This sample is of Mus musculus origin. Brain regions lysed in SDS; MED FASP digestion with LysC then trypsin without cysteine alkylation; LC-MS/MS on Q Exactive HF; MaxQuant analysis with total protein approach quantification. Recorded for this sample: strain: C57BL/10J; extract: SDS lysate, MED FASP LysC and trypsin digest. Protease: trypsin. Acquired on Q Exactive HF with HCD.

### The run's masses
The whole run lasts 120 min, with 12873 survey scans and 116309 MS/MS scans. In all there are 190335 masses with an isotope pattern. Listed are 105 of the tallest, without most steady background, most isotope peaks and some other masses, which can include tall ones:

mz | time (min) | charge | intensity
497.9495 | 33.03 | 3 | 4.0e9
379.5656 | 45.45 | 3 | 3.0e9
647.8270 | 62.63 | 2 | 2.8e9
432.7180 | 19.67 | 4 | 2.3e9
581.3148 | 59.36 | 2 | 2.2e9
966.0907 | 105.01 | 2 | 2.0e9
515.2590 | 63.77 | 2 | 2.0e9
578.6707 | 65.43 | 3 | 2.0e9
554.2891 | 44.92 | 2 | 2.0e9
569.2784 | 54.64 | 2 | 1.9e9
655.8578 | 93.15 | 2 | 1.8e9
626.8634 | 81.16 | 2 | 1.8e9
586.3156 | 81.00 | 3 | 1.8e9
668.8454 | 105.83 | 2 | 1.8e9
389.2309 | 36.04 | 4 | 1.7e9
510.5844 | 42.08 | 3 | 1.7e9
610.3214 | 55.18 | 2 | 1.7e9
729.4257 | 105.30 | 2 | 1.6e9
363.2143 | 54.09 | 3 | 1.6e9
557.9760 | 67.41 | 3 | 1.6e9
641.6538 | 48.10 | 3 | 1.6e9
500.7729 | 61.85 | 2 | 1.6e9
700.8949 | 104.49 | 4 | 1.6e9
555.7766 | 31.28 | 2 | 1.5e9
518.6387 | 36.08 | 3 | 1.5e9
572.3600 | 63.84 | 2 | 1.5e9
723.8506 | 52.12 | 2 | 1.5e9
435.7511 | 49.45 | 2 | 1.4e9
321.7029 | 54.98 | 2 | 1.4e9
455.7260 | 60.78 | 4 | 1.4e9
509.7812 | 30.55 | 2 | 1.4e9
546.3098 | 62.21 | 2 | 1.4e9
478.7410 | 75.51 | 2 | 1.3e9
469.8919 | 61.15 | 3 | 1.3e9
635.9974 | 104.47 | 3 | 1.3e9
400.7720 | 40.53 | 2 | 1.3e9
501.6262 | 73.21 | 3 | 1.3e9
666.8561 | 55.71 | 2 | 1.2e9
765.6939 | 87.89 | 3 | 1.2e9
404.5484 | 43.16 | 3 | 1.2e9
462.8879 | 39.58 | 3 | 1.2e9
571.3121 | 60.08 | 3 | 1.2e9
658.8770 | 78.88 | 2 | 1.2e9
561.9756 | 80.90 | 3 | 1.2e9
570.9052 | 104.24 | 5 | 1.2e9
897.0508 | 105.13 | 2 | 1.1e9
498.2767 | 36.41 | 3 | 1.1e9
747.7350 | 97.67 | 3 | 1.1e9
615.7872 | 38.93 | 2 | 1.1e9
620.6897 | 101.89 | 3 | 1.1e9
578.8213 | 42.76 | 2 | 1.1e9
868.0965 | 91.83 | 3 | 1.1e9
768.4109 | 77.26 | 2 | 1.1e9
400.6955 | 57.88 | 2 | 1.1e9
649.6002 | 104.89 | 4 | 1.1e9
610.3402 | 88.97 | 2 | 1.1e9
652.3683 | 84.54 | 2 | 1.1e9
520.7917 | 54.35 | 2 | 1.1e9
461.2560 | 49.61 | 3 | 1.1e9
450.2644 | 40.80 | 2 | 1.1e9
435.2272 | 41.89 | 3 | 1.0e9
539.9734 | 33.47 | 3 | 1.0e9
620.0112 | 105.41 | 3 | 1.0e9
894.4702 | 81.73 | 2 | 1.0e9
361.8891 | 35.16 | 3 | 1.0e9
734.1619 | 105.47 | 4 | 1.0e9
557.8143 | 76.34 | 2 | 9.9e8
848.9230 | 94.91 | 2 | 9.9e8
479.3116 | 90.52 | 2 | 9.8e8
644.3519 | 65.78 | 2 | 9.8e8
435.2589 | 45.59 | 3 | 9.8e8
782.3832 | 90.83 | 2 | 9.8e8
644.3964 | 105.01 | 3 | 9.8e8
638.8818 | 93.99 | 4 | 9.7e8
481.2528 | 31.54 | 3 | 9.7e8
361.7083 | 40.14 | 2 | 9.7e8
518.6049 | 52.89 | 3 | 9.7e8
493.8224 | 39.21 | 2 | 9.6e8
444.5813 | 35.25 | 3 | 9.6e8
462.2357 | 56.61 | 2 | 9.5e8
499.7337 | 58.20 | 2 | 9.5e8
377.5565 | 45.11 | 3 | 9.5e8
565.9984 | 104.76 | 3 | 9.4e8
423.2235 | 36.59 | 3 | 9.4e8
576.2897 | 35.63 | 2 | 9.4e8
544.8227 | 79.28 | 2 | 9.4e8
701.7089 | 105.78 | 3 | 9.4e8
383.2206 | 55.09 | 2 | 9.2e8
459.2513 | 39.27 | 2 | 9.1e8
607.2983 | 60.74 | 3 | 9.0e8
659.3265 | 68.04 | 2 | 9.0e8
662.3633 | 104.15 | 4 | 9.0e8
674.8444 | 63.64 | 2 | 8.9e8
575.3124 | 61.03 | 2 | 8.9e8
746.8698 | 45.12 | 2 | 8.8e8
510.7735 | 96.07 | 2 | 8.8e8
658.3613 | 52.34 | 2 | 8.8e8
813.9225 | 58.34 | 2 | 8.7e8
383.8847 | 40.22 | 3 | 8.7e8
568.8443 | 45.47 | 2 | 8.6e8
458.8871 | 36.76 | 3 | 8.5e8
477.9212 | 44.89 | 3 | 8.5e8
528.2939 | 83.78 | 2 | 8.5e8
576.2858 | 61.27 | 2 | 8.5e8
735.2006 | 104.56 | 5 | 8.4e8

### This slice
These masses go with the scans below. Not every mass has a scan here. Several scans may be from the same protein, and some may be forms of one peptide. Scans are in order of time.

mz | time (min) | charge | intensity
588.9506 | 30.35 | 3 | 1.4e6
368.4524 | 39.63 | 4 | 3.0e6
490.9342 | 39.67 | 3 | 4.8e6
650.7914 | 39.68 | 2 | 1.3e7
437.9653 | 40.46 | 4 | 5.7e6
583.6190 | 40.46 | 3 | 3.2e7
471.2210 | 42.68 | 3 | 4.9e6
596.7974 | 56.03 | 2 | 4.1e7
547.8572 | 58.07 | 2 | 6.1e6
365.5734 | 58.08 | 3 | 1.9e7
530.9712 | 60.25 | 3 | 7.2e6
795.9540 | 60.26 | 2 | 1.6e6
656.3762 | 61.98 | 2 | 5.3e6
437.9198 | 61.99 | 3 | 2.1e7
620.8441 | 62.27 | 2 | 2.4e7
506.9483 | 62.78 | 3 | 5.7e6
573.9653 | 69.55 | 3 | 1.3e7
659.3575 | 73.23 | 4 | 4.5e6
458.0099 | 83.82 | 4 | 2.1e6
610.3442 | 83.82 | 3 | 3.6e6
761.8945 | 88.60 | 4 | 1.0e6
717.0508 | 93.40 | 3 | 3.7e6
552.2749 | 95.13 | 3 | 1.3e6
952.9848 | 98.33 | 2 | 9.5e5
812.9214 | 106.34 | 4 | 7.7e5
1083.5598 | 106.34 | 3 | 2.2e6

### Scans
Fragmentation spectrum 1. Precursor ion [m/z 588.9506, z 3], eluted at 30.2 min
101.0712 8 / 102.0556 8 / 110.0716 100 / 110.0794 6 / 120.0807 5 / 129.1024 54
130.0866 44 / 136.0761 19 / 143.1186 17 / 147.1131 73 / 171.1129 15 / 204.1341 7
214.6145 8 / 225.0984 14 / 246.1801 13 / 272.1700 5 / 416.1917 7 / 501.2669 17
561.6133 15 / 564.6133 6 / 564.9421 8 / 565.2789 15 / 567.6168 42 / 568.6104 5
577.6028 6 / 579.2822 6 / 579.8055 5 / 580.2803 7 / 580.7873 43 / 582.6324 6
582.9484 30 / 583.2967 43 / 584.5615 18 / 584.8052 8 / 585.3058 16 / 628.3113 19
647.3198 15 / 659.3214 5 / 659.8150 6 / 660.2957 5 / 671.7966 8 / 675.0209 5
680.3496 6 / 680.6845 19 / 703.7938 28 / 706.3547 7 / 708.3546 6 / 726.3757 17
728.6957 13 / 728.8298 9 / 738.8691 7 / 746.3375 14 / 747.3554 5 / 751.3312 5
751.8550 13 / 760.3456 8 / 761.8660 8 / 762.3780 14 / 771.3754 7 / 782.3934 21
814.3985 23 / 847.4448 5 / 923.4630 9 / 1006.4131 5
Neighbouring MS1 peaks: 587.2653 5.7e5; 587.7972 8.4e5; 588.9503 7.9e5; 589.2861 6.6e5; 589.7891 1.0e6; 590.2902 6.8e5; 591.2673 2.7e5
Interpretation: HSETFTRDNNM[Oxidation]GLVK [highly likely, 90%]
Source protein: COP9 signalosome complex subunit 3 (Cops3, O88543)
Ions assigned: 110.0716 imm(H), 147.1131 y1, 129.1024 y1-H2O, 130.0866 y1-NH3, 567.6168 prec-CH4SO 3+, 582.9484 prec-H2O 3+, 703.7938 b12 2+, 814.3985 y14 2+, 782.3934 y14-CH4SO 2+, 647.3198 y11-NH3 2+, 225.0984 b2, 246.1801 y2, 761.8660 y13-H2O 2+, 102.0556 imm(E), 706.3547 y12 2+, 751.3312 b13-H2O 2+, 120.0807 imm(F)

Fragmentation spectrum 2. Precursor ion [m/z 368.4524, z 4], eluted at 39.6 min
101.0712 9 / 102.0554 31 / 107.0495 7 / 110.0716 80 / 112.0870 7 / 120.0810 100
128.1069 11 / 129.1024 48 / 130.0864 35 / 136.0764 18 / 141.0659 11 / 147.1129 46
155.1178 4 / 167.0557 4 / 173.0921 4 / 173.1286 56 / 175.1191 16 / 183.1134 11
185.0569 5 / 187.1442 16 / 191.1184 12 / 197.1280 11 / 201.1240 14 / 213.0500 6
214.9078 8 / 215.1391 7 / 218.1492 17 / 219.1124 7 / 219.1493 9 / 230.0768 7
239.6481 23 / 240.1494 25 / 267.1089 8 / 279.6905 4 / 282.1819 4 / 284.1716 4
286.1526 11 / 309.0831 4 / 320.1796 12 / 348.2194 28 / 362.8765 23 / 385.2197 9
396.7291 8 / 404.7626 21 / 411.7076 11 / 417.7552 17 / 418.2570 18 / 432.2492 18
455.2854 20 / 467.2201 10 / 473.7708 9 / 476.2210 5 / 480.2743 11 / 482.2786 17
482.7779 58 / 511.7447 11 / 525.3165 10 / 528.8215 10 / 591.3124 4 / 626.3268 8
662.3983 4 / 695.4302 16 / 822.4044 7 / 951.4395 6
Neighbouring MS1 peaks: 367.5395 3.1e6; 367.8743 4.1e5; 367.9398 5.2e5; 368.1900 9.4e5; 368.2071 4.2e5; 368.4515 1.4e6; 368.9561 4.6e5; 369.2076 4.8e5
Interpretation: ANDNFTIHRLAAK [almost certain, 99%]
Source protein: von Willebrand factor A domain-containing protein 5A (Vwa5a, Q99KC8)
Ions assigned: 120.0810 imm(F), 110.0716 imm(H), 129.1024 y1-H2O, 147.1129 y1, 130.0864 y1-NH3, 348.2194 y6 2+, 404.7626 y7 2+, 455.2854 y8 2+, 218.1492 y2, 695.4302 y6, 201.1240 y2-NH3, 528.8215 y9 2+, 112.0870 imm(R-NH3), 279.6905 y5 2+

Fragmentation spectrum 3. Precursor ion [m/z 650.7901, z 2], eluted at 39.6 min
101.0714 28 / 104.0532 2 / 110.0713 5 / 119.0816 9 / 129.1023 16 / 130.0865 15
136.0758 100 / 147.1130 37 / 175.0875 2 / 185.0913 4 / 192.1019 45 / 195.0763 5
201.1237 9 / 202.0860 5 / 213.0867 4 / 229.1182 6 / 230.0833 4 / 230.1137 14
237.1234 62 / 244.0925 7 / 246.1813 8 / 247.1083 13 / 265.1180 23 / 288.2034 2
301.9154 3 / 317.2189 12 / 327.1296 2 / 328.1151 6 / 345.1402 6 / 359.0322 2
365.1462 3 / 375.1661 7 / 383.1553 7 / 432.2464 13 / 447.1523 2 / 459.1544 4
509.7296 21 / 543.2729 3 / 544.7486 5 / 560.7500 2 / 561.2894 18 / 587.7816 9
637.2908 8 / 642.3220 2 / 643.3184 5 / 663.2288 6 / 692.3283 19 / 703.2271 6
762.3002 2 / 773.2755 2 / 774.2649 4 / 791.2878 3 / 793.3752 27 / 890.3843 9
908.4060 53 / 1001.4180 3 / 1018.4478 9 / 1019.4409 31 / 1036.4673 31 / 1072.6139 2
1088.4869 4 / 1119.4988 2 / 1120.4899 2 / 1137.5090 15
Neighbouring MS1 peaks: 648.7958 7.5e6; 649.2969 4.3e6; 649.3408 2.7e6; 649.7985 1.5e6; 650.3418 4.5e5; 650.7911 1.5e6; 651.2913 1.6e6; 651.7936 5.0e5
Interpretation: YTQDTMEDAVK [almost certain, 99%]
Source protein: von Willebrand factor A domain-containing protein 5A (Vwa5a, Q99KC8)
Ions assigned: 136.0758 imm(Y), 237.1234 a2, 908.4060 y8, 147.1130 y1, 1036.4673 y9, 1019.4409 y9-NH3, 101.0714 imm(Q), 793.3752 y7, 265.1180 b2, 509.7296 y9-H2O 2+, 692.3283 y6, 561.2894 y5, 129.1023 y1-H2O, 1137.5090 y10, 130.0865 y1-NH3, 230.1137 internal TQ, 432.2464 y4, 247.1083 b2-H2O, 317.2189 y3, 1018.4478 y9-H2O, 246.1813 y2, 244.0925 internal QD, 375.1661 b3-H2O, 345.1402 internal TQD, 543.2729 y5-H2O, 1120.4899 y10-NH3, 104.0532 imm(M), 327.1296 internal TQD-H2O, 560.7500 y10-NH3 2+, 447.1523 internal MEDA, 1119.4988 y10-H2O

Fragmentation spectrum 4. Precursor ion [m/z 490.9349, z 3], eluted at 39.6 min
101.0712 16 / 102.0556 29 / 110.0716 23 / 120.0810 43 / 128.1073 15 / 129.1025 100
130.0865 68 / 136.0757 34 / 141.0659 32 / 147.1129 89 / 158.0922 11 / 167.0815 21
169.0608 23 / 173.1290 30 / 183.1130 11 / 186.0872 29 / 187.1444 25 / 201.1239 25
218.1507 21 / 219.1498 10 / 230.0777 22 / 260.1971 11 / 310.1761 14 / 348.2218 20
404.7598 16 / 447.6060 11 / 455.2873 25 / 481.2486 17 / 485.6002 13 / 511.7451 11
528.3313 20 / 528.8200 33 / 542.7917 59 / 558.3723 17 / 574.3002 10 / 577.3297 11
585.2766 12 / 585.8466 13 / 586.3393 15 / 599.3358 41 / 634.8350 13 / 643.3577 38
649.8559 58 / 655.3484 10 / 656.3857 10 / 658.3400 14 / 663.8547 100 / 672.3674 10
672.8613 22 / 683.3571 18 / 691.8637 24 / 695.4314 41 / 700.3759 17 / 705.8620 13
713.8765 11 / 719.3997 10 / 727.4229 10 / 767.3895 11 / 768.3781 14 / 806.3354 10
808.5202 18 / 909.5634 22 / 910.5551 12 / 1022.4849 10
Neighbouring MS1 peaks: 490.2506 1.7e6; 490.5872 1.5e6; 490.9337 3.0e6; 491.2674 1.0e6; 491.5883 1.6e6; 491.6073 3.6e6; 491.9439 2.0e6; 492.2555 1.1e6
Same neutral mass as scan 2, at another charge and at about the same time. Recurring here: that scan's y1, y2, y6, y6 2+, y7 2+, y8 2+ and y9 2+.
Interpretation: ANDNFTIHRLAAK [almost certain, 99%]
Source protein: von Willebrand factor A domain-containing protein 5A (Vwa5a, Q99KC8)
Ions assigned: 129.1025 y1-H2O, 147.1129 y1, 130.0865 y1-NH3, 120.0810 imm(F), 695.4314 y6, 643.3577 y11 2+, 528.8200 y9 2+, 186.0872 b2, 455.2873 y8 2+, 201.1239 y2-NH3, 691.8637 y12-NH3 2+, 169.0608 b2-NH3, 110.0716 imm(H), 230.0777 internal ND, 909.5634 y8, 218.1507 y2, 348.2218 y6 2+, 808.5202 y7, 700.3759 y12 2+, 558.3723 y5, 404.7598 y7 2+, 585.8466 y10 2+, 634.8350 y11-NH3 2+, 158.0922 a2, 577.3297 y10-NH3 2+

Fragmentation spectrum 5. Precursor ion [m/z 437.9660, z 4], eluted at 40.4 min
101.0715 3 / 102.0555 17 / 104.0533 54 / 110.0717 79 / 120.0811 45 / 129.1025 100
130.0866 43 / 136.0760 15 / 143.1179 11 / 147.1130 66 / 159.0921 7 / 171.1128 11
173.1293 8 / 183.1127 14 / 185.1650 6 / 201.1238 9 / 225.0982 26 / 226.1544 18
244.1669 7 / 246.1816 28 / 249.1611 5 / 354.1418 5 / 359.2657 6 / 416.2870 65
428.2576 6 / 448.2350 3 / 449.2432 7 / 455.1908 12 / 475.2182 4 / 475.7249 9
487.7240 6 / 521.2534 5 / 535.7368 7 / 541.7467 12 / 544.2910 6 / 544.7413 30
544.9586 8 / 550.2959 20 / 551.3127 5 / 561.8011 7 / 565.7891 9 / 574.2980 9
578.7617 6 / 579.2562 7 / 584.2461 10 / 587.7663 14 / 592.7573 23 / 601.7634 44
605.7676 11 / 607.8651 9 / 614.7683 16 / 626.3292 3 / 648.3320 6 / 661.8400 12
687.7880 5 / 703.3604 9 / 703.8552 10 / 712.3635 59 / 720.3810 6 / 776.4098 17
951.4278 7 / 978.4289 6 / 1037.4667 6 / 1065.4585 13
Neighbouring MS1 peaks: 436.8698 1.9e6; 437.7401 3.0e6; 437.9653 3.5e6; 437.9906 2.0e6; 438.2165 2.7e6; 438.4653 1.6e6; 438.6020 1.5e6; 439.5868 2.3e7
Compared with scan 1, this peptide measures about 16.00 Da lighter. Shared peaks include that scan's b2, y1 and y2.
Interpretation: HSETFTRDNNMGLVK [almost certain, 99%]
Source protein: COP9 signalosome complex subunit 3 (Cops3, O88543)
Ions assigned: 129.1025 y1-H2O, 110.0717 imm(H), 147.1130 y1, 416.2870 y4, 104.0533 imm(M), 120.0811 imm(F), 601.7634 b10 2+, 130.0866 y1-NH3, 544.7413 b9 2+, 246.1816 y2, 225.0982 b2, 592.7573 b10-H2O 2+, 102.0555 imm(E), 455.1908 b4, 143.1179 internal GL-CO, 171.1128 internal GL, 584.2461 b5-H2O, 565.7891 y10-NH3 2+, 574.2980 y10 2+, 535.7368 b9-H2O 2+, 487.7240 b8 2+, 359.2657 y3, 354.1418 b3

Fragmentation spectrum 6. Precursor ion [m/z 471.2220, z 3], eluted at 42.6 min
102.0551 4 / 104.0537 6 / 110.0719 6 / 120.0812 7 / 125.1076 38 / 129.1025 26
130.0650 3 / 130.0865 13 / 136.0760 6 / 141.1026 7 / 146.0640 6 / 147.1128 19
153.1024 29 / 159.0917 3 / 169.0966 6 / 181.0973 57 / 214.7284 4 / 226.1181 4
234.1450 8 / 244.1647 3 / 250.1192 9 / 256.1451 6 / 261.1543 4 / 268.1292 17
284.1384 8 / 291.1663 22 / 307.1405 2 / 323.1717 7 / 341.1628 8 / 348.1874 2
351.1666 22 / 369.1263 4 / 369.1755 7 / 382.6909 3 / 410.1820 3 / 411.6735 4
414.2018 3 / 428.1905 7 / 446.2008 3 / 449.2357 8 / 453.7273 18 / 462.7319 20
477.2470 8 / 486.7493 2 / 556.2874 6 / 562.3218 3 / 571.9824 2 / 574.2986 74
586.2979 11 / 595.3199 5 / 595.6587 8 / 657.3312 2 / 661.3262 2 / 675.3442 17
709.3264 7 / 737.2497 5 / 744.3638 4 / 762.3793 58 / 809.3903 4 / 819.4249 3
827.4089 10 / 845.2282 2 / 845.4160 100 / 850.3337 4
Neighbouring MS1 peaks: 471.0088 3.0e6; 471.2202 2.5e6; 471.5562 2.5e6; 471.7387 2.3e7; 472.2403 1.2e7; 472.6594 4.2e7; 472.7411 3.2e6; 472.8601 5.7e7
Interpretation: [Acetyl]-MEHHCGLITSNK [highly likely, 90%]
Source protein: von Willebrand factor A domain-containing protein 5A (Vwa5a, Q99KC8)
Ions assigned: 129.1025 y1-H2O, 147.1128 y1, 130.0865 y1-NH3, 449.2357 y4, 146.0640 a1, 110.0719 imm(H), 104.0537 imm(M), 737.2497 b6, 261.1543 y2, 850.3337 b7, 102.0551 imm(E), 369.1263 b6 2+, 562.3218 y5, 348.1874 y3, 486.7493 y9 2+

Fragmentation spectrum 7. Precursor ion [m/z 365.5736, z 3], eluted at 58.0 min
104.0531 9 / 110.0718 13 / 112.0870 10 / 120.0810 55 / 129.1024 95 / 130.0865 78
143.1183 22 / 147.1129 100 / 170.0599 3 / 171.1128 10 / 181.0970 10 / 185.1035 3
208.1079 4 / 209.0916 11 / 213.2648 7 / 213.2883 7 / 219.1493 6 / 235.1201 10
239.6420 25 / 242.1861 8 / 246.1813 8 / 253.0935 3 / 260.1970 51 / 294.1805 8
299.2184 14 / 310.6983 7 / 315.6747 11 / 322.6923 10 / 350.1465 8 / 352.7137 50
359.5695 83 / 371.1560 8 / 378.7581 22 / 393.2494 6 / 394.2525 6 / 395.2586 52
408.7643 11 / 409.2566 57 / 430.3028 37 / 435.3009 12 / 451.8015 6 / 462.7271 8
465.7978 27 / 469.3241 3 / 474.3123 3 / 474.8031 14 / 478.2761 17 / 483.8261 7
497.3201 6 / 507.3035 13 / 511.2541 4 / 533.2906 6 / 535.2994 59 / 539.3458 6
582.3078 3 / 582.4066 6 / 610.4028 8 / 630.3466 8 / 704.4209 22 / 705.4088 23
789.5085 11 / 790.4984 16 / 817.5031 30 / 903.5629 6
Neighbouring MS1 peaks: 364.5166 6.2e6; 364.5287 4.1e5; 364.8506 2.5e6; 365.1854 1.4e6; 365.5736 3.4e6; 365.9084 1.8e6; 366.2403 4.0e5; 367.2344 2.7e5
Interpretation: QPLRGIGILK [almost certain, 99%]
Source protein: COP9 signalosome complex subunit 3 (Cops3, O88543)
Ions assigned: 147.1129 y1, 129.1024 y1-H2O, 359.5695 prec-H2O 3+, 130.0865 y1-NH3, 535.2994 b5-NH3, 409.2566 b8-H2O 2+, 260.1970 y2, 352.7137 b7-H2O 2+, 430.3028 y4, 817.5031 b8-H2O, 465.7978 b9-H2O 2+, 239.6420 b4-NH3 2+, 705.4088 b7-NH3, 143.1183 internal GI-CO, 704.4209 b7-H2O, 378.7581 y7 2+, 478.2761 b4-NH3, 474.8031 b9 2+, 435.3009 y8 2+, 209.0916 b2-NH3, 112.0870 imm(R-NH3), 171.1128 internal GI, 242.1861 y2-H2O, 483.8261 y9 2+, 208.1079 b2-H2O

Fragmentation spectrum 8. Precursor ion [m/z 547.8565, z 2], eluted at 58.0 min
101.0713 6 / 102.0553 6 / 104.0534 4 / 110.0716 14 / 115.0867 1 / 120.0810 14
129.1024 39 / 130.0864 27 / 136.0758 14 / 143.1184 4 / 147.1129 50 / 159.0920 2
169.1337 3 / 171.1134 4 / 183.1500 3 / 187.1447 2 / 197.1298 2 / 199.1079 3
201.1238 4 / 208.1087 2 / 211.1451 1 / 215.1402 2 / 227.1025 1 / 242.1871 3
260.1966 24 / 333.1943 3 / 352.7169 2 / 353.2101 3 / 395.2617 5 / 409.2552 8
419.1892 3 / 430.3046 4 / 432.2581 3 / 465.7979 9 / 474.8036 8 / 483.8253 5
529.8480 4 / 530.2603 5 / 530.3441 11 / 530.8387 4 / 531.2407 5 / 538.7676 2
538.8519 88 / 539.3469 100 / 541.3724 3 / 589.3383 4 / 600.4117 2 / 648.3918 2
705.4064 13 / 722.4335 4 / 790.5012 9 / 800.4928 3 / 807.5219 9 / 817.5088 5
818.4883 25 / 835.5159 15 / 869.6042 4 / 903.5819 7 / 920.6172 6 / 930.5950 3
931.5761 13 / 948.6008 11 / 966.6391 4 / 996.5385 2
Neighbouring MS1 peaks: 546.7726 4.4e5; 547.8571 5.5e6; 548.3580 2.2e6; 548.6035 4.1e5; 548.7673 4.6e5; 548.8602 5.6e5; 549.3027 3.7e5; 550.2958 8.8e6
The same neutral mass as scan 7, in a different charge state and at about the same time. The peaks in common include that scan's b9 2+, y1, y2, y4 and y9 2+.
Interpretation: QPLRGIGILK [almost certain, 99%]
Source protein: COP9 signalosome complex subunit 3 (Cops3, O88543)
Ions assigned: 539.3469 prec-NH3 2+, 538.8519 prec-H2O 2+, 147.1129 y1, 129.1024 y1-H2O, 130.0864 y1-NH3, 818.4883 b8-NH3, 260.1966 y2, 835.5159 b8, 931.5761 b9-NH3, 705.4064 b7-NH3, 948.6008 b9, 807.5219 a8, 465.7979 b9-H2O 2+, 474.8036 b9 2+, 409.2552 b8-H2O 2+, 101.0713 a1, 817.5088 b8-H2O, 483.8253 y9 2+, 722.4335 b7, 171.1134 internal GI, 966.6391 y9, 430.3046 y4, 869.6042 y8, 143.1184 internal GI-CO, 183.1500 internal PL-CO, 242.1871 y2-H2O, 353.2101 b7-NH3 2+, 930.5950 b9-H2O, 648.3918 b6-NH3, 208.1087 b2-H2O, 600.4117 y6, 352.7169 b7-H2O 2+, 211.1451 internal PL

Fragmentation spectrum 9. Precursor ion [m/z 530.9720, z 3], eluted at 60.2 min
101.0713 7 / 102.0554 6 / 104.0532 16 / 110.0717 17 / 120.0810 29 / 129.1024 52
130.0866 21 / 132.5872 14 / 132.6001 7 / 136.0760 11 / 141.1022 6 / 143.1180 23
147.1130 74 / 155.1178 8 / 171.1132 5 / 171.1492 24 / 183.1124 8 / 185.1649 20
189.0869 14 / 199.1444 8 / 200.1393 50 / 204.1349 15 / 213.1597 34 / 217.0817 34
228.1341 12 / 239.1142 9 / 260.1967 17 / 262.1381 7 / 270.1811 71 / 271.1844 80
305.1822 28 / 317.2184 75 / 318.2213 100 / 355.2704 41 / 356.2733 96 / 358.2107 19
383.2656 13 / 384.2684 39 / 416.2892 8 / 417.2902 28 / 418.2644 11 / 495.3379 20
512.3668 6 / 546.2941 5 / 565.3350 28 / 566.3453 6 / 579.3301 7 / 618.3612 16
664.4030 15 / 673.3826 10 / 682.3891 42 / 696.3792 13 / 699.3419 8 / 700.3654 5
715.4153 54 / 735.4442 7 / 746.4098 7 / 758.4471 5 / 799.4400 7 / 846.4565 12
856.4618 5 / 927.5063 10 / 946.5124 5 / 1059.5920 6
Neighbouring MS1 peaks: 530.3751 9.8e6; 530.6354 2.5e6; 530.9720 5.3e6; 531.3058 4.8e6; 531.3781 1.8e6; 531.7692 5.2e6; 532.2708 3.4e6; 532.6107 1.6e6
Interpretation: NIARVSGGTAVFITGK [almost certain, 99%]
Source protein: von Willebrand factor A domain-containing protein 5A (Vwa5a, Q99KC8)
Ions assigned: 147.1130 y1, 129.1024 y1-H2O, 200.1393 a2, 682.3891 y14 2+, 120.0810 imm(F), 305.1822 y3, 565.3350 y5, 130.0866 y1-NH3, 204.1349 y2, 664.4030 y6, 228.1341 b2, 418.2644 y4, 927.5063 b10, 673.3826 y14-H2O 2+, 735.4442 y7, 856.4618 b9

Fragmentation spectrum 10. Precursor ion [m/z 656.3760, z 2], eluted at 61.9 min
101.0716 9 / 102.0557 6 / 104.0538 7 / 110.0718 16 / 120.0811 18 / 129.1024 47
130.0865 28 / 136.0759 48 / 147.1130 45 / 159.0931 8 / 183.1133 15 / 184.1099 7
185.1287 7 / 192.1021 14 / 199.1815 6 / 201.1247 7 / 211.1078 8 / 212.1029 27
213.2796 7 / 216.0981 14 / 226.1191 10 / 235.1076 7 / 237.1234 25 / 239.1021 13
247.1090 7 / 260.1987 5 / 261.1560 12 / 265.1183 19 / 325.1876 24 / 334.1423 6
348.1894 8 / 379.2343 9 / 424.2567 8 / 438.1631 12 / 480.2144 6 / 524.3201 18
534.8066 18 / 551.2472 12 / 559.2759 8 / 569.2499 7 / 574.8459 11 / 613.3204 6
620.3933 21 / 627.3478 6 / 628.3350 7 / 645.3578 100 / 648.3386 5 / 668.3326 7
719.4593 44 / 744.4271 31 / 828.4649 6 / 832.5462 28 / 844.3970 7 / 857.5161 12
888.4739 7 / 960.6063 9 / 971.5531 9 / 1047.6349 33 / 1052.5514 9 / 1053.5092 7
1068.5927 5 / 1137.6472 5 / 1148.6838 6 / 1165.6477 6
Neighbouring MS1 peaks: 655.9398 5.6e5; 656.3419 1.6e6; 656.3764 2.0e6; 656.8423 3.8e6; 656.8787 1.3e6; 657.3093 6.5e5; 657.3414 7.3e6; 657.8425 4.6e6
Interpretation: YTSQIVGRFIK [almost certain, 99%]
Source protein: COP9 signalosome complex subunit 3 (Cops3, O88543)
Ions assigned: 136.0759 imm(Y), 129.1024 y1-H2O, 147.1130 y1, 719.4593 y6, 1047.6349 y9, 130.0865 y1-NH3, 832.5462 y7, 237.1234 a2, 620.3933 y5, 265.1183 b2, 120.0811 imm(F), 524.3201 y9 2+, 216.0981 internal SQ, 574.8459 y10 2+, 101.0716 imm(Q), 960.6063 y8, 1052.5514 b9, 247.1090 b2-H2O, 888.4739 b8-NH3, 1165.6477 b10, 334.1423 b3-H2O, 1148.6838 y10, 480.2144 b4, 260.1987 y2, 1137.6472 a10

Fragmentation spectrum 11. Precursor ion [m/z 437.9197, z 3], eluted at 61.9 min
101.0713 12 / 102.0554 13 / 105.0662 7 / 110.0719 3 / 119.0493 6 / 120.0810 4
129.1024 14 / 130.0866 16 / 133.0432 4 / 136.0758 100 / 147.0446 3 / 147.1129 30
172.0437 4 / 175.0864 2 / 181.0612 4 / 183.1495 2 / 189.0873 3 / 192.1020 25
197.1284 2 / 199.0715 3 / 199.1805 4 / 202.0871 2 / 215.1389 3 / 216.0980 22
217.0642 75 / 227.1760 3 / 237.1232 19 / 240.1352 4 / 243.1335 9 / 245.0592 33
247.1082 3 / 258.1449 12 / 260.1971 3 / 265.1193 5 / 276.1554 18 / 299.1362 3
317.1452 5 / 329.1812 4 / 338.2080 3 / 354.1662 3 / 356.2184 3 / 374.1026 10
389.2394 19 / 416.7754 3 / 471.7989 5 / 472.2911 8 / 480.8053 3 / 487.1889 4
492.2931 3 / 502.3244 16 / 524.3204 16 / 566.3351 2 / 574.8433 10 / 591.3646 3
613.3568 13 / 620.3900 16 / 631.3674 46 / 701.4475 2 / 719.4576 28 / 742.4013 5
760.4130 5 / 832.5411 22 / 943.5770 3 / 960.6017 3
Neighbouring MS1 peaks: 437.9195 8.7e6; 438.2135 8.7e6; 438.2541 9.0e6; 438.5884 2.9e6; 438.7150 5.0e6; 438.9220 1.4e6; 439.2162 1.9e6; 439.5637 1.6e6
The same neutral mass as scan 10, at another charge and at about the same time. Shared peaks include scan 10's y1, y2, y5, y6, y7, y8, y9 2+ and y10 2+.
Interpretation: YTSQIVGRFIK [almost certain, 99%]
Source protein: COP9 signalosome complex subunit 3 (Cops3, O88543)
Ions assigned: 136.0758 imm(Y), 147.1129 y1, 719.4576 y6, 832.5411 y7, 237.1232 a2, 130.0866 y1-NH3, 524.3204 y9 2+, 620.3900 y5, 129.1024 y1-H2O, 101.0713 imm(Q), 574.8433 y10 2+, 472.2911 y8-NH3 2+, 317.1452 internal TSQ, 265.1193 b2, 329.1812 internal SQI, 120.0810 imm(F), 960.6017 y8, 416.7754 y7 2+, 299.1362 internal TSQ-H2O, 480.8053 y8 2+, 260.1971 y2, 247.1082 b2-H2O, 943.5770 y8-NH3, 566.3351 y10-NH3 2+

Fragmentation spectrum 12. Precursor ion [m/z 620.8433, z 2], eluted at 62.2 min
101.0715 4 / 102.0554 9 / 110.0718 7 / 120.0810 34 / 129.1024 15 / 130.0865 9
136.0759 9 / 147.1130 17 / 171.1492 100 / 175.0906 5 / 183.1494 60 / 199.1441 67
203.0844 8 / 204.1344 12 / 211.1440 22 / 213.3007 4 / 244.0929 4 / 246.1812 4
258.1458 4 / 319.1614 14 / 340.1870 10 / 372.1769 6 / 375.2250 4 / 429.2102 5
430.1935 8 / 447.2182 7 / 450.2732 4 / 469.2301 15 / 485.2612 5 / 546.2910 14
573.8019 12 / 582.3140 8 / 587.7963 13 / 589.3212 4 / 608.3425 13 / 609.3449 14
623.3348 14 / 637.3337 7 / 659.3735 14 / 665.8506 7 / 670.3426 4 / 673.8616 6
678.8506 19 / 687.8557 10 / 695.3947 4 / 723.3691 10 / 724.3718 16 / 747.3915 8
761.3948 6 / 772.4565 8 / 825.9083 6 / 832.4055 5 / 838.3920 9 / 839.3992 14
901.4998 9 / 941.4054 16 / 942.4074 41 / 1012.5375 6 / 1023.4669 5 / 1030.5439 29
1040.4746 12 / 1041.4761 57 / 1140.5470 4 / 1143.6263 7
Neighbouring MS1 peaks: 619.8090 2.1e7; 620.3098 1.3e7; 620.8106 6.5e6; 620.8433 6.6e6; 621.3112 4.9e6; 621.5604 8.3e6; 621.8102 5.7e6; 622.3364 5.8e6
Interpretation: LPEELQSLSPK [about even, 50%]; another sequence or form [about even, 50%]
Ions assigned: 183.1494 a2, 1030.5439 y9, 211.1440 b2, 147.1130 y1, 469.2301 b4, 129.1024 y1-H2O, 659.3735 y6, 340.1870 b3, 901.4998 y8, 130.0865 y1-NH3, 102.0554 imm(E), 582.3140 b5, 772.4565 y7, 372.1769 internal EEL, 1012.5375 y9-H2O, 101.0715 imm(Q)

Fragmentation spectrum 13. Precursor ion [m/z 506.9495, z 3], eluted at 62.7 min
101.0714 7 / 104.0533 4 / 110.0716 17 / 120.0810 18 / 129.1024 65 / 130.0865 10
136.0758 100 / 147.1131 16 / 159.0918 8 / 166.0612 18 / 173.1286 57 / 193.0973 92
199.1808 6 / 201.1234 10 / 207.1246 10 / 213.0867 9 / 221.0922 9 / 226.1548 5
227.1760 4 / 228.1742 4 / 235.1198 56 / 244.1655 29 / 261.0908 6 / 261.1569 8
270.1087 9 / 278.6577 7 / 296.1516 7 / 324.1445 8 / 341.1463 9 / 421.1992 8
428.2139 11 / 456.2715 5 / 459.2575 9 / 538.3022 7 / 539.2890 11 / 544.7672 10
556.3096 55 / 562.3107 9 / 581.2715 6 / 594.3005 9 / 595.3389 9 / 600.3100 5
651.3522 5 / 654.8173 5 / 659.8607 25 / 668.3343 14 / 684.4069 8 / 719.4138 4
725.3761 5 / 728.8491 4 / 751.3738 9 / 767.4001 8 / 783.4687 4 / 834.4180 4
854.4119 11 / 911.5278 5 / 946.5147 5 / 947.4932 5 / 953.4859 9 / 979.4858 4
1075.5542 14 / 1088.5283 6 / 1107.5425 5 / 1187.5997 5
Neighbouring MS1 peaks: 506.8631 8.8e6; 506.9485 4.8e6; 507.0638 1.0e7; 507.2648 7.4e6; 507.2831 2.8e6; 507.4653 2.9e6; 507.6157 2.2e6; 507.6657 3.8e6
Interpretation: SLENRVTFSLQPK [almost certain, 98%]
Source protein: von Willebrand factor A domain-containing protein 5A (Vwa5a, Q99KC8)
Ions assigned: 129.1024 y1-H2O, 173.1286 a2, 244.1655 y2, 659.8607 y11 2+, 120.0810 imm(F), 147.1131 y1, 201.1234 b2, 130.0865 y1-NH3, 595.3389 y10 2+, 101.0714 imm(Q), 947.4932 b8, 226.1548 y2-H2O, 651.3522 y11-NH3 2+, 600.3100 b5, 719.4138 y6

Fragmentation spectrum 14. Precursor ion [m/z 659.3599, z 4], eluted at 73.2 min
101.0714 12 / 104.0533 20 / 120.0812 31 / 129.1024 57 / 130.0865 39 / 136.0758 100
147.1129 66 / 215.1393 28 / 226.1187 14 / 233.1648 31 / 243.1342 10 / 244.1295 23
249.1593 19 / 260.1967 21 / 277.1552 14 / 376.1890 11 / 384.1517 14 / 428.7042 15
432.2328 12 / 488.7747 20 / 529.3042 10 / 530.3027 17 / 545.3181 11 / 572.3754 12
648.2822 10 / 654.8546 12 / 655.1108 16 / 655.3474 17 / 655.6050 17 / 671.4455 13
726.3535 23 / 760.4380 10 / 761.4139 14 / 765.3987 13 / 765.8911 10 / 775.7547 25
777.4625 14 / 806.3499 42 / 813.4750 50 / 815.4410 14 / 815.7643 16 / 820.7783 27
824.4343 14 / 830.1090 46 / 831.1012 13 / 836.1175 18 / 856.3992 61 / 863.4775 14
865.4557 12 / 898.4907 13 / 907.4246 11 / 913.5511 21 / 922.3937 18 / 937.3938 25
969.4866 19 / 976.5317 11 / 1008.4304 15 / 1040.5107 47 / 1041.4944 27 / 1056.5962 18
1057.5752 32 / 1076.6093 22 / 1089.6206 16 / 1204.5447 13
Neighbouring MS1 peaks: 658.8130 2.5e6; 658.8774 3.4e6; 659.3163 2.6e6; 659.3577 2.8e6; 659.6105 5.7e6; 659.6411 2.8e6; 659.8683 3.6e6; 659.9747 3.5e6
Interpretation: unknown

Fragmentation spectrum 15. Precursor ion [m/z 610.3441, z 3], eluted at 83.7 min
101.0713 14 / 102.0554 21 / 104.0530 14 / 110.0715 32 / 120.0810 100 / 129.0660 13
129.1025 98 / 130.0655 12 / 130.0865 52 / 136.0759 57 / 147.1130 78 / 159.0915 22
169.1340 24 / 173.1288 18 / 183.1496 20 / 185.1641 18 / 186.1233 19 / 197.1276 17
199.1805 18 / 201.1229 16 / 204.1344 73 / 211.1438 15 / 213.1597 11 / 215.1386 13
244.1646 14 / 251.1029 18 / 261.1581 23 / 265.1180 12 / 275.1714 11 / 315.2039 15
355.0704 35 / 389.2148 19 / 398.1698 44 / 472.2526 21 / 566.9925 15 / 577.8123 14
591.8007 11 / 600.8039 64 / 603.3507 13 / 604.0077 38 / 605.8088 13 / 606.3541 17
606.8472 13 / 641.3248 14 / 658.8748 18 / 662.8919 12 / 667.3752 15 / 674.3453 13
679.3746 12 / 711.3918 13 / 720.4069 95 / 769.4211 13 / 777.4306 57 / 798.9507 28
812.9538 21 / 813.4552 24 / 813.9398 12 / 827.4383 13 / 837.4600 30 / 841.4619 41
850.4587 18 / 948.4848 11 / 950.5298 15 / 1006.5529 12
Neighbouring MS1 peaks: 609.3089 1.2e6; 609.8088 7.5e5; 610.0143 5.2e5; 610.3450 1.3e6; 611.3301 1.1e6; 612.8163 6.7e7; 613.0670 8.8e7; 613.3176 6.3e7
Interpretation: ERELRLLMLGLDNAGK with an M+1 precursor [highly likely, 90%]
Source protein: ADP-ribosylation factor-like protein 2 (Arl2, Q9D0J4)
Ions assigned: 129.1025 y1-H2O, 720.4069 b12 2+, 147.1130 y1, 204.1344 y2, 777.4306 b13 2+, 130.0865 y1-NH3, 398.1698 b3-NH3, 841.4619 b15 2+, 604.0077 prec-H2O 3+, 813.4552 b14 2+ M+1, 812.9538 b14 2+, 102.0554 a1, 186.1233 y2-H2O, 389.2148 y4, 606.3541 b10 2+, 566.9925 y15 3+, 104.0530 imm(M), 769.4211 y8-H2O, 674.3453 y7, 662.8919 b11 2+, 275.1714 y3

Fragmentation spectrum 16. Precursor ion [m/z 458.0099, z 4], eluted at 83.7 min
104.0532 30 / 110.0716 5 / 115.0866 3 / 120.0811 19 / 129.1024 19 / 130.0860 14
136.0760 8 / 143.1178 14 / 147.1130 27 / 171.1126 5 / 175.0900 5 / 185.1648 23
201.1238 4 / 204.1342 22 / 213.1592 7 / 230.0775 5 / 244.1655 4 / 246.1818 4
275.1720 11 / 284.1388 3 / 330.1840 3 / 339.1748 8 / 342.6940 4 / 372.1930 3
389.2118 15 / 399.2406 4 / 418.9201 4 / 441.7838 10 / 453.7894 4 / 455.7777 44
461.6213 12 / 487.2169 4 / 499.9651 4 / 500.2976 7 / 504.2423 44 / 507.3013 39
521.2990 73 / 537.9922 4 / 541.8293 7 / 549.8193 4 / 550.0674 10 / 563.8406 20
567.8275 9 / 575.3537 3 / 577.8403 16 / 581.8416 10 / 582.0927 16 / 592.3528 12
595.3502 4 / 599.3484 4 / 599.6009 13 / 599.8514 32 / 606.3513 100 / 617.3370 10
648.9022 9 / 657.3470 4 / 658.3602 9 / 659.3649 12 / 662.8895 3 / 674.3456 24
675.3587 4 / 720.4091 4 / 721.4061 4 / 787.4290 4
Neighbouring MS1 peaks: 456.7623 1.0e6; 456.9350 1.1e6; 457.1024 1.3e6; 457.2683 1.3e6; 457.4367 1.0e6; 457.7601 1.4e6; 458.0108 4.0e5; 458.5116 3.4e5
Interpretation: ERELRLLMLGLDNAGK with an M+1 precursor [almost certain, 99%]
Source protein: ADP-ribosylation factor-like protein 2 (Arl2, Q9D0J4)
Ions assigned: 606.3513 b10 2+, 521.2990 b8 2+, 504.2423 y5, 455.7777 b7 2+, 104.0532 imm(M), 147.1130 y1, 674.3456 y7, 204.1342 y2, 129.1024 y1-H2O, 577.8403 b9 2+, 389.2118 y4, 130.0860 y1-NH3, 143.1178 internal LG-CO, 275.1720 y3, 171.1126 internal LG, 230.0775 internal DN, 487.2169 y5-NH3, 399.2406 b6 2+, 787.4290 y8, 720.4091 b12 2+, 342.6940 b5 2+, 662.8895 b11 2+, 372.1930 y4-NH3

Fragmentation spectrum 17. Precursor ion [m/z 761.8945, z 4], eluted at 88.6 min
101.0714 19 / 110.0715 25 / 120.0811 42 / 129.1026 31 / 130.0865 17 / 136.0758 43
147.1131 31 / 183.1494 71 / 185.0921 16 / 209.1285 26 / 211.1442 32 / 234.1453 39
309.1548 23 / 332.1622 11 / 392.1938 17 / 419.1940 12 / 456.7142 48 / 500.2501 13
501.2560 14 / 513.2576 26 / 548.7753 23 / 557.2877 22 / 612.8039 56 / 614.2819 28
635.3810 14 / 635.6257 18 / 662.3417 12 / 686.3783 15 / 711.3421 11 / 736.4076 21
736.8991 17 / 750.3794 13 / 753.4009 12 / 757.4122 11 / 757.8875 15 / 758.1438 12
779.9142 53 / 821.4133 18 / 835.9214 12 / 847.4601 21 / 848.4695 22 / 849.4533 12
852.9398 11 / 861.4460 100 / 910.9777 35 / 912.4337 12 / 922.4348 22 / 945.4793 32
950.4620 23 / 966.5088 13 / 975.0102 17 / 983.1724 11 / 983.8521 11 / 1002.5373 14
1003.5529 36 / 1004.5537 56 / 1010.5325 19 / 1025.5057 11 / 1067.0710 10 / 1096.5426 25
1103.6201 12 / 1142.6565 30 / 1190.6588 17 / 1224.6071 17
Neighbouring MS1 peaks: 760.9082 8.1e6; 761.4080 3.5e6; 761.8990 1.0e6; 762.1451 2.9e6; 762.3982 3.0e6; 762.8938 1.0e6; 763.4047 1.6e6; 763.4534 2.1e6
Interpretation: PLSNAYHELAQVYSTNNPSELRNLVSK [almost certain, 99%]
Source protein: COP9 signalosome complex subunit 3 (Cops3, O88543)
Ions assigned: 861.4460 y15 2+, 183.1494 a2, 612.8039 b11 2+, 779.9142 y14 2+, 456.7142 b8 2+, 136.0758 imm(Y), 234.1453 y2, 910.9777 y16 2+, 211.1442 b2, 945.4793 y25 3+, 129.1026 y1-H2O, 147.1131 y1, 1142.6565 y10, 513.2576 b9 2+, 1096.5426 b10, 110.0715 imm(H), 548.7753 b10 2+, 736.4076 y13 2+, 101.0714 imm(Q), 1010.5325 y18 2+, 975.0102 y17 2+, 392.1938 b7 2+, 1224.6071 b11, 130.0865 y1-NH3, 185.0921 internal PS, 912.4337 b8, 662.3417 b12 2+, 852.9398 y15-NH3 2+, 983.1724 y26 3+, 1025.5057 b9, 1067.0710 y19 2+

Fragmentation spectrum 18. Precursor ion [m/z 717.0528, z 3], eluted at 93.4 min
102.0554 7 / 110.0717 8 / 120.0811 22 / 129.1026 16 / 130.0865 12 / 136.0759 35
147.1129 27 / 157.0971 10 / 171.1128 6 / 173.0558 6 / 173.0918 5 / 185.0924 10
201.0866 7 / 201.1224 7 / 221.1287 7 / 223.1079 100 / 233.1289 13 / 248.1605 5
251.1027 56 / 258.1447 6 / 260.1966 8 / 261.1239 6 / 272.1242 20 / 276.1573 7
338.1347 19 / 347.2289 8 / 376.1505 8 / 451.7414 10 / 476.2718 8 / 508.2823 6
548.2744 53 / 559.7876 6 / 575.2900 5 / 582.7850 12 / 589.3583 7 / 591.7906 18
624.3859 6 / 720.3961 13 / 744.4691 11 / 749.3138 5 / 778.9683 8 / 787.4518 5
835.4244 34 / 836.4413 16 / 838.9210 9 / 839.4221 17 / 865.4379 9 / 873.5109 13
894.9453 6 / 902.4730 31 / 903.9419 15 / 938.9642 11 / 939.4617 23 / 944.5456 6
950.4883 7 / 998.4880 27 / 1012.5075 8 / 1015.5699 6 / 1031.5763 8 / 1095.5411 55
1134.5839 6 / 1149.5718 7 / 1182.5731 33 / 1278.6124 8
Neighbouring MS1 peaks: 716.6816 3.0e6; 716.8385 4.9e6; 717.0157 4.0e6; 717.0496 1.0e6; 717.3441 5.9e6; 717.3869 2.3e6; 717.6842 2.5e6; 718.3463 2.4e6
Interpretation: SLRVPAYDLCSAESANLVLK [almost certain, 99%]
Source protein: von Willebrand factor A domain-containing protein 5A (Vwa5a, Q99KC8)
Ions assigned: 136.0759 imm(Y), 902.4730 b8, 147.1129 y1, 839.4221 y16-NH3 2+ M+1, 129.1026 y1-H2O, 873.5109 y8, 130.0865 y1-NH3, 744.4691 y7, 451.7414 b8 2+, 838.9210 y16-NH3 2+, 260.1966 y2, 1031.5763 y10, 102.0554 imm(E), 201.1224 b2, 1134.5839 y11, 559.7876 b10 2+, 1015.5699 b9, 624.3859 b6, 508.2823 b9 2+, 944.5456 y9, 787.4518 b7
Probable co-eluting peptide: SYSPYDMLESIK, charge 2, m/z 716.84; its peaks: 251.1027 b2, 338.1347 b3, 347.2289 y3, 476.2718 y4, 589.3583 y5, 720.3961 y6, 835.4244 y7, 998.4880 y8, 1095.5411 y9, 1182.5731 y10

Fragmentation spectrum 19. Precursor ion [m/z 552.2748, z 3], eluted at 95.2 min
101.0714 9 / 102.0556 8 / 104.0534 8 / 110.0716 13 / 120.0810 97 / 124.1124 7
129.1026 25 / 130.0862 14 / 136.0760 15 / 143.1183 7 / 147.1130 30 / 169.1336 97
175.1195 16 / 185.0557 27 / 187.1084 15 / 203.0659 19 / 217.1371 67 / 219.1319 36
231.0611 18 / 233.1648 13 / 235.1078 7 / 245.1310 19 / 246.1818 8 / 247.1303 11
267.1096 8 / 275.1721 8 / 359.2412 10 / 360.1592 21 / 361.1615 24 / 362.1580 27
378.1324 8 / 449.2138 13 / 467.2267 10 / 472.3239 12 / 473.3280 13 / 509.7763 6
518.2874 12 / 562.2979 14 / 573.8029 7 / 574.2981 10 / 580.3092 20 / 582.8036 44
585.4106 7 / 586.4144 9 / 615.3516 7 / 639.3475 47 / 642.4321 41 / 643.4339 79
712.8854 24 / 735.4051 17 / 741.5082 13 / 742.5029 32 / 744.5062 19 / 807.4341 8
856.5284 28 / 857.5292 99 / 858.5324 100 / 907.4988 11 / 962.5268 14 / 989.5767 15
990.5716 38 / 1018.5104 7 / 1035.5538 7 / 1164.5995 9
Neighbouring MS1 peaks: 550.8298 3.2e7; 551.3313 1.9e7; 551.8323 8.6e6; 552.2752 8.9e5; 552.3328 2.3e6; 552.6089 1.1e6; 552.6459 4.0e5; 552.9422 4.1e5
Interpretation: DDFLEQSERLFGAK [almost certain, 99%]
Source protein: Alpha-2-antiplasmin (Serpinf2, Q61247)
Ions assigned: 120.0810 imm(F), 639.3475 y11 2+, 582.8036 y10 2+, 147.1130 y1, 129.1026 y1-H2O, 712.8854 y12 2+, 203.0659 a2, 231.0611 b2, 130.0862 y1-NH3, 518.2874 y9 2+, 907.4988 y8, 574.2981 y10-NH3 2+, 1164.5995 y10, 101.0714 imm(Q), 378.1324 b3, 102.0556 imm(E), 275.1721 y3, 573.8029 y10-H2O 2+, 1035.5538 y9, 509.7763 y9-NH3 2+

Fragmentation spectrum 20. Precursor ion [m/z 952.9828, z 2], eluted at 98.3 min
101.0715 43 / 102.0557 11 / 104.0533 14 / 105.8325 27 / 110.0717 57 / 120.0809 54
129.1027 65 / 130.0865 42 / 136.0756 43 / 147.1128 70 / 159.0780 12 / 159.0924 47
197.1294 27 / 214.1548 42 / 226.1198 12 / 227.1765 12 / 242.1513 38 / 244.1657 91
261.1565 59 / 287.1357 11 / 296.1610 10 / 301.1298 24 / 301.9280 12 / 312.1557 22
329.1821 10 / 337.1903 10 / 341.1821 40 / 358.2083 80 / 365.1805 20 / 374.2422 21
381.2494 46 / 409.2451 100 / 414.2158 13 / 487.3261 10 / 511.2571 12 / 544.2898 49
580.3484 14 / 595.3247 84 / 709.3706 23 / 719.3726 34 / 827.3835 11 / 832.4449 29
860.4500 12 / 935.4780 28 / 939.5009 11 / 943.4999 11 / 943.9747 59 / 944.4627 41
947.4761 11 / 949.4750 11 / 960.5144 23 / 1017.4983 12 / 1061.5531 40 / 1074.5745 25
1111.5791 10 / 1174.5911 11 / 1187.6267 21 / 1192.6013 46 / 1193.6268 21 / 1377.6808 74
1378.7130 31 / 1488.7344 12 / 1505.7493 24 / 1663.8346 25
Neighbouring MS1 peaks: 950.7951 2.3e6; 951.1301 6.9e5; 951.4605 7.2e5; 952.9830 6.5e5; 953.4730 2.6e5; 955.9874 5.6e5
Interpretation: QLSAQGQMTQLCELINK [almost certain, 99%]
Source protein: COP9 signalosome complex subunit 3 (Cops3, O88543)
Ions assigned: 1377.6808 y12, 147.1128 y1, 129.1027 y1-H2O, 943.9747 prec-H2O 2+, 261.1565 y2, 1192.6013 y10, 101.0715 a1, 130.0865 y1-NH3, 214.1548 a2, 944.4627 prec-NH3 2+, 1061.5531 y9, 242.1513 b2, 719.3726 y6, 832.4449 y7, 1663.8346 y15, 1505.7493 y13, 960.5144 y8, 312.1557 b3-NH3, 374.2422 y3, 104.0533 imm(M), 227.1765 internal LI, 1488.7344 y13-NH3, 159.0780 internal SA, 511.2571 b5-NH3, 287.1357 internal SAQ, 943.4999 y8-NH3, 102.0557 imm(E), 1174.5911 y10-H2O, 827.3835 b8-NH3, 487.3261 y4, 329.1821 b3

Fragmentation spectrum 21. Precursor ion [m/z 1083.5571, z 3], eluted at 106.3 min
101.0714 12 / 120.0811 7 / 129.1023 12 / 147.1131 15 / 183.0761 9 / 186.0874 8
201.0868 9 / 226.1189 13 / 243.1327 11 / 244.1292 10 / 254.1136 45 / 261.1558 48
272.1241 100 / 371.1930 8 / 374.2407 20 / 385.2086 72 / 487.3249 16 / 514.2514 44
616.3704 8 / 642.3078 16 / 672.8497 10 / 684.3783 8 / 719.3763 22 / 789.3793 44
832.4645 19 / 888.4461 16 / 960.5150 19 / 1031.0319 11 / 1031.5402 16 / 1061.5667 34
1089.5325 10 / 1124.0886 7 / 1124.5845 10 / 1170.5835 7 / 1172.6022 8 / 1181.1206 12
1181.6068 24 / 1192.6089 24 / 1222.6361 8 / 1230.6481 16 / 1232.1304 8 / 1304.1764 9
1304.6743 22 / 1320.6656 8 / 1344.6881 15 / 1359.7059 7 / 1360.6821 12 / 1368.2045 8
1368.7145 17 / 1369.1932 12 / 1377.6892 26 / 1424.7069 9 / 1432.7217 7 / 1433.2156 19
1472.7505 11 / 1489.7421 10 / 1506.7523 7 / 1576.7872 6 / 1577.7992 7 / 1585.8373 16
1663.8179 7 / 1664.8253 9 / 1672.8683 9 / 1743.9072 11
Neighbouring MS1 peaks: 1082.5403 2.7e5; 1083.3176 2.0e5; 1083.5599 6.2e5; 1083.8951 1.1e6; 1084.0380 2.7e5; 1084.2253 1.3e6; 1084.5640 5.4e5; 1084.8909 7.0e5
Relative to scan 20, the neutral mass is about 1343.70 Da heavier. Shared peaks include that scan's y4, y6, y7, y8, y9, y10, y12 and y15. Moved by the same mass: scan 20's b2 to 1585.8373 (b14 here), b3 to 1672.8683 (b15 here).
Interpretation: [Acetyl]-ASALEQFVNSVRQLSAQGQMTQLCELINK [almost certain, 99%]
Source protein: COP9 signalosome complex subunit 3 (Cops3, O88543)
Ions assigned: 272.1241 b3, 385.2086 b4, 261.1558 y2, 254.1136 b3-H2O, 789.3793 b7, 514.2514 b5, 1061.5667 y9, 1377.6892 y12, 1192.6089 y10, 719.3763 y6, 1304.6743 y23 2+ M+1, 374.2407 y3, 832.4645 y7, 1433.2156 y25 2+ M+1, 960.5150 y8, 1368.7145 y24 2+ M+1, 487.3249 y4, 1031.5402 y18 2+ M+1, 1230.6481 y22 2+, 1585.8373 b14, 642.3078 b6, 888.4461 b8, 147.1131 y1, 1344.6881 b12, 101.0714 imm(Q), 129.1023 y1-H2O, 1472.7505 b13, 1743.9072 b16, 1031.0319 y18 2+, 243.1327 internal LE, 1124.5845 y20 2+ M+1, 244.1292 a3, 1089.5325 b10, 672.8497 b12 2+, 201.0868 b2, 1304.1764 y23 2+, 1672.8683 b15, 1664.8253 y15 M+1, 183.0761 b2-H2O, 1172.6022 y21-NH3 2+, 186.0874 internal QG, 371.1930 internal LEQ, 1320.6656 y11, 616.3704 y5, 1368.2045 y24 2+, 1663.8179 y15, 1432.7217 y25 2+, 1577.7992 y14 M+1, 120.0811 imm(F), 1124.0886 y20 2+, 1170.5835 b11-H2O, 1576.7872 y14

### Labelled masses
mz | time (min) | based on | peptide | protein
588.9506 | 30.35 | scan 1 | HSETFTRDNNM[Oxidation]GLVK | Cops3
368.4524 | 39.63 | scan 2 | ANDNFTIHRLAAK | Vwa5a
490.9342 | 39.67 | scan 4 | ANDNFTIHRLAAK | Vwa5a
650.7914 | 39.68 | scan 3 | YTQDTMEDAVK | Vwa5a
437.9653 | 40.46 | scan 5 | HSETFTRDNNMGLVK | Cops3
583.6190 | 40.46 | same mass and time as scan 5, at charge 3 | HSETFTRDNNMGLVK | Cops3
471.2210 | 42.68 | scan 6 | [Acetyl]-MEHHCGLITSNK | Vwa5a
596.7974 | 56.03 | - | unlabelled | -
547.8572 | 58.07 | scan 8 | QPLRGIGILK | Cops3
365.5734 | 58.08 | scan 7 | QPLRGIGILK | Cops3
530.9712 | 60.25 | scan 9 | NIARVSGGTAVFITGK | Vwa5a
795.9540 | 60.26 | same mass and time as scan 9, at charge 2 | NIARVSGGTAVFITGK | Vwa5a
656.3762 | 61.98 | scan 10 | YTSQIVGRFIK | Cops3
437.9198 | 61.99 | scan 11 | YTSQIVGRFIK | Cops3
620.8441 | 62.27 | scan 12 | LPEELQSLSPK (only a guess) | -
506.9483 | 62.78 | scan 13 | SLENRVTFSLQPK | Vwa5a
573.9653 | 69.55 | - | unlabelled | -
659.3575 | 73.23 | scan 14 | unlabelled | -
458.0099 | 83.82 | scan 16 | ERELRLLMLGLDNAGK with an M+1 precursor | Arl2
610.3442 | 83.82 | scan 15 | ERELRLLMLGLDNAGK with an M+1 precursor | Arl2
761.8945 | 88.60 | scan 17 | PLSNAYHELAQVYSTNNPSELRNLVSK | Cops3
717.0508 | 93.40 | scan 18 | SLRVPAYDLCSAESANLVLK | Vwa5a
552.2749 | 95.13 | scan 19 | DDFLEQSERLFGAK | Serpinf2
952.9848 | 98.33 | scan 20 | QLSAQGQMTQLCELINK | Cops3
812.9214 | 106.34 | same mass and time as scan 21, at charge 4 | [Acetyl]-ASALEQFVNSVRQLSAQGQMTQLCELINK | Cops3
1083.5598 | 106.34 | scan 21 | [Acetyl]-ASALEQFVNSVRQLSAQGQMTQLCELINK | Cops3

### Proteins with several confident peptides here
- Scans 1, 5, 7, 8, 10, 11, 17, 20 and 21: 6 peptides of COP9 signalosome complex subunit 3 (Cops3, O88543). These scans cover residues 2-30, 116-125 and 244-296 of its 423 residues.
- Scans 2, 3, 4, 6, 9, 13 and 18: 6 peptides of von Willebrand factor A domain-containing protein 5A (Vwa5a, Q99KC8). These scans cover residues 1-12, 345-355, 432-447, 526-551 and 636-655 of its 793 residues.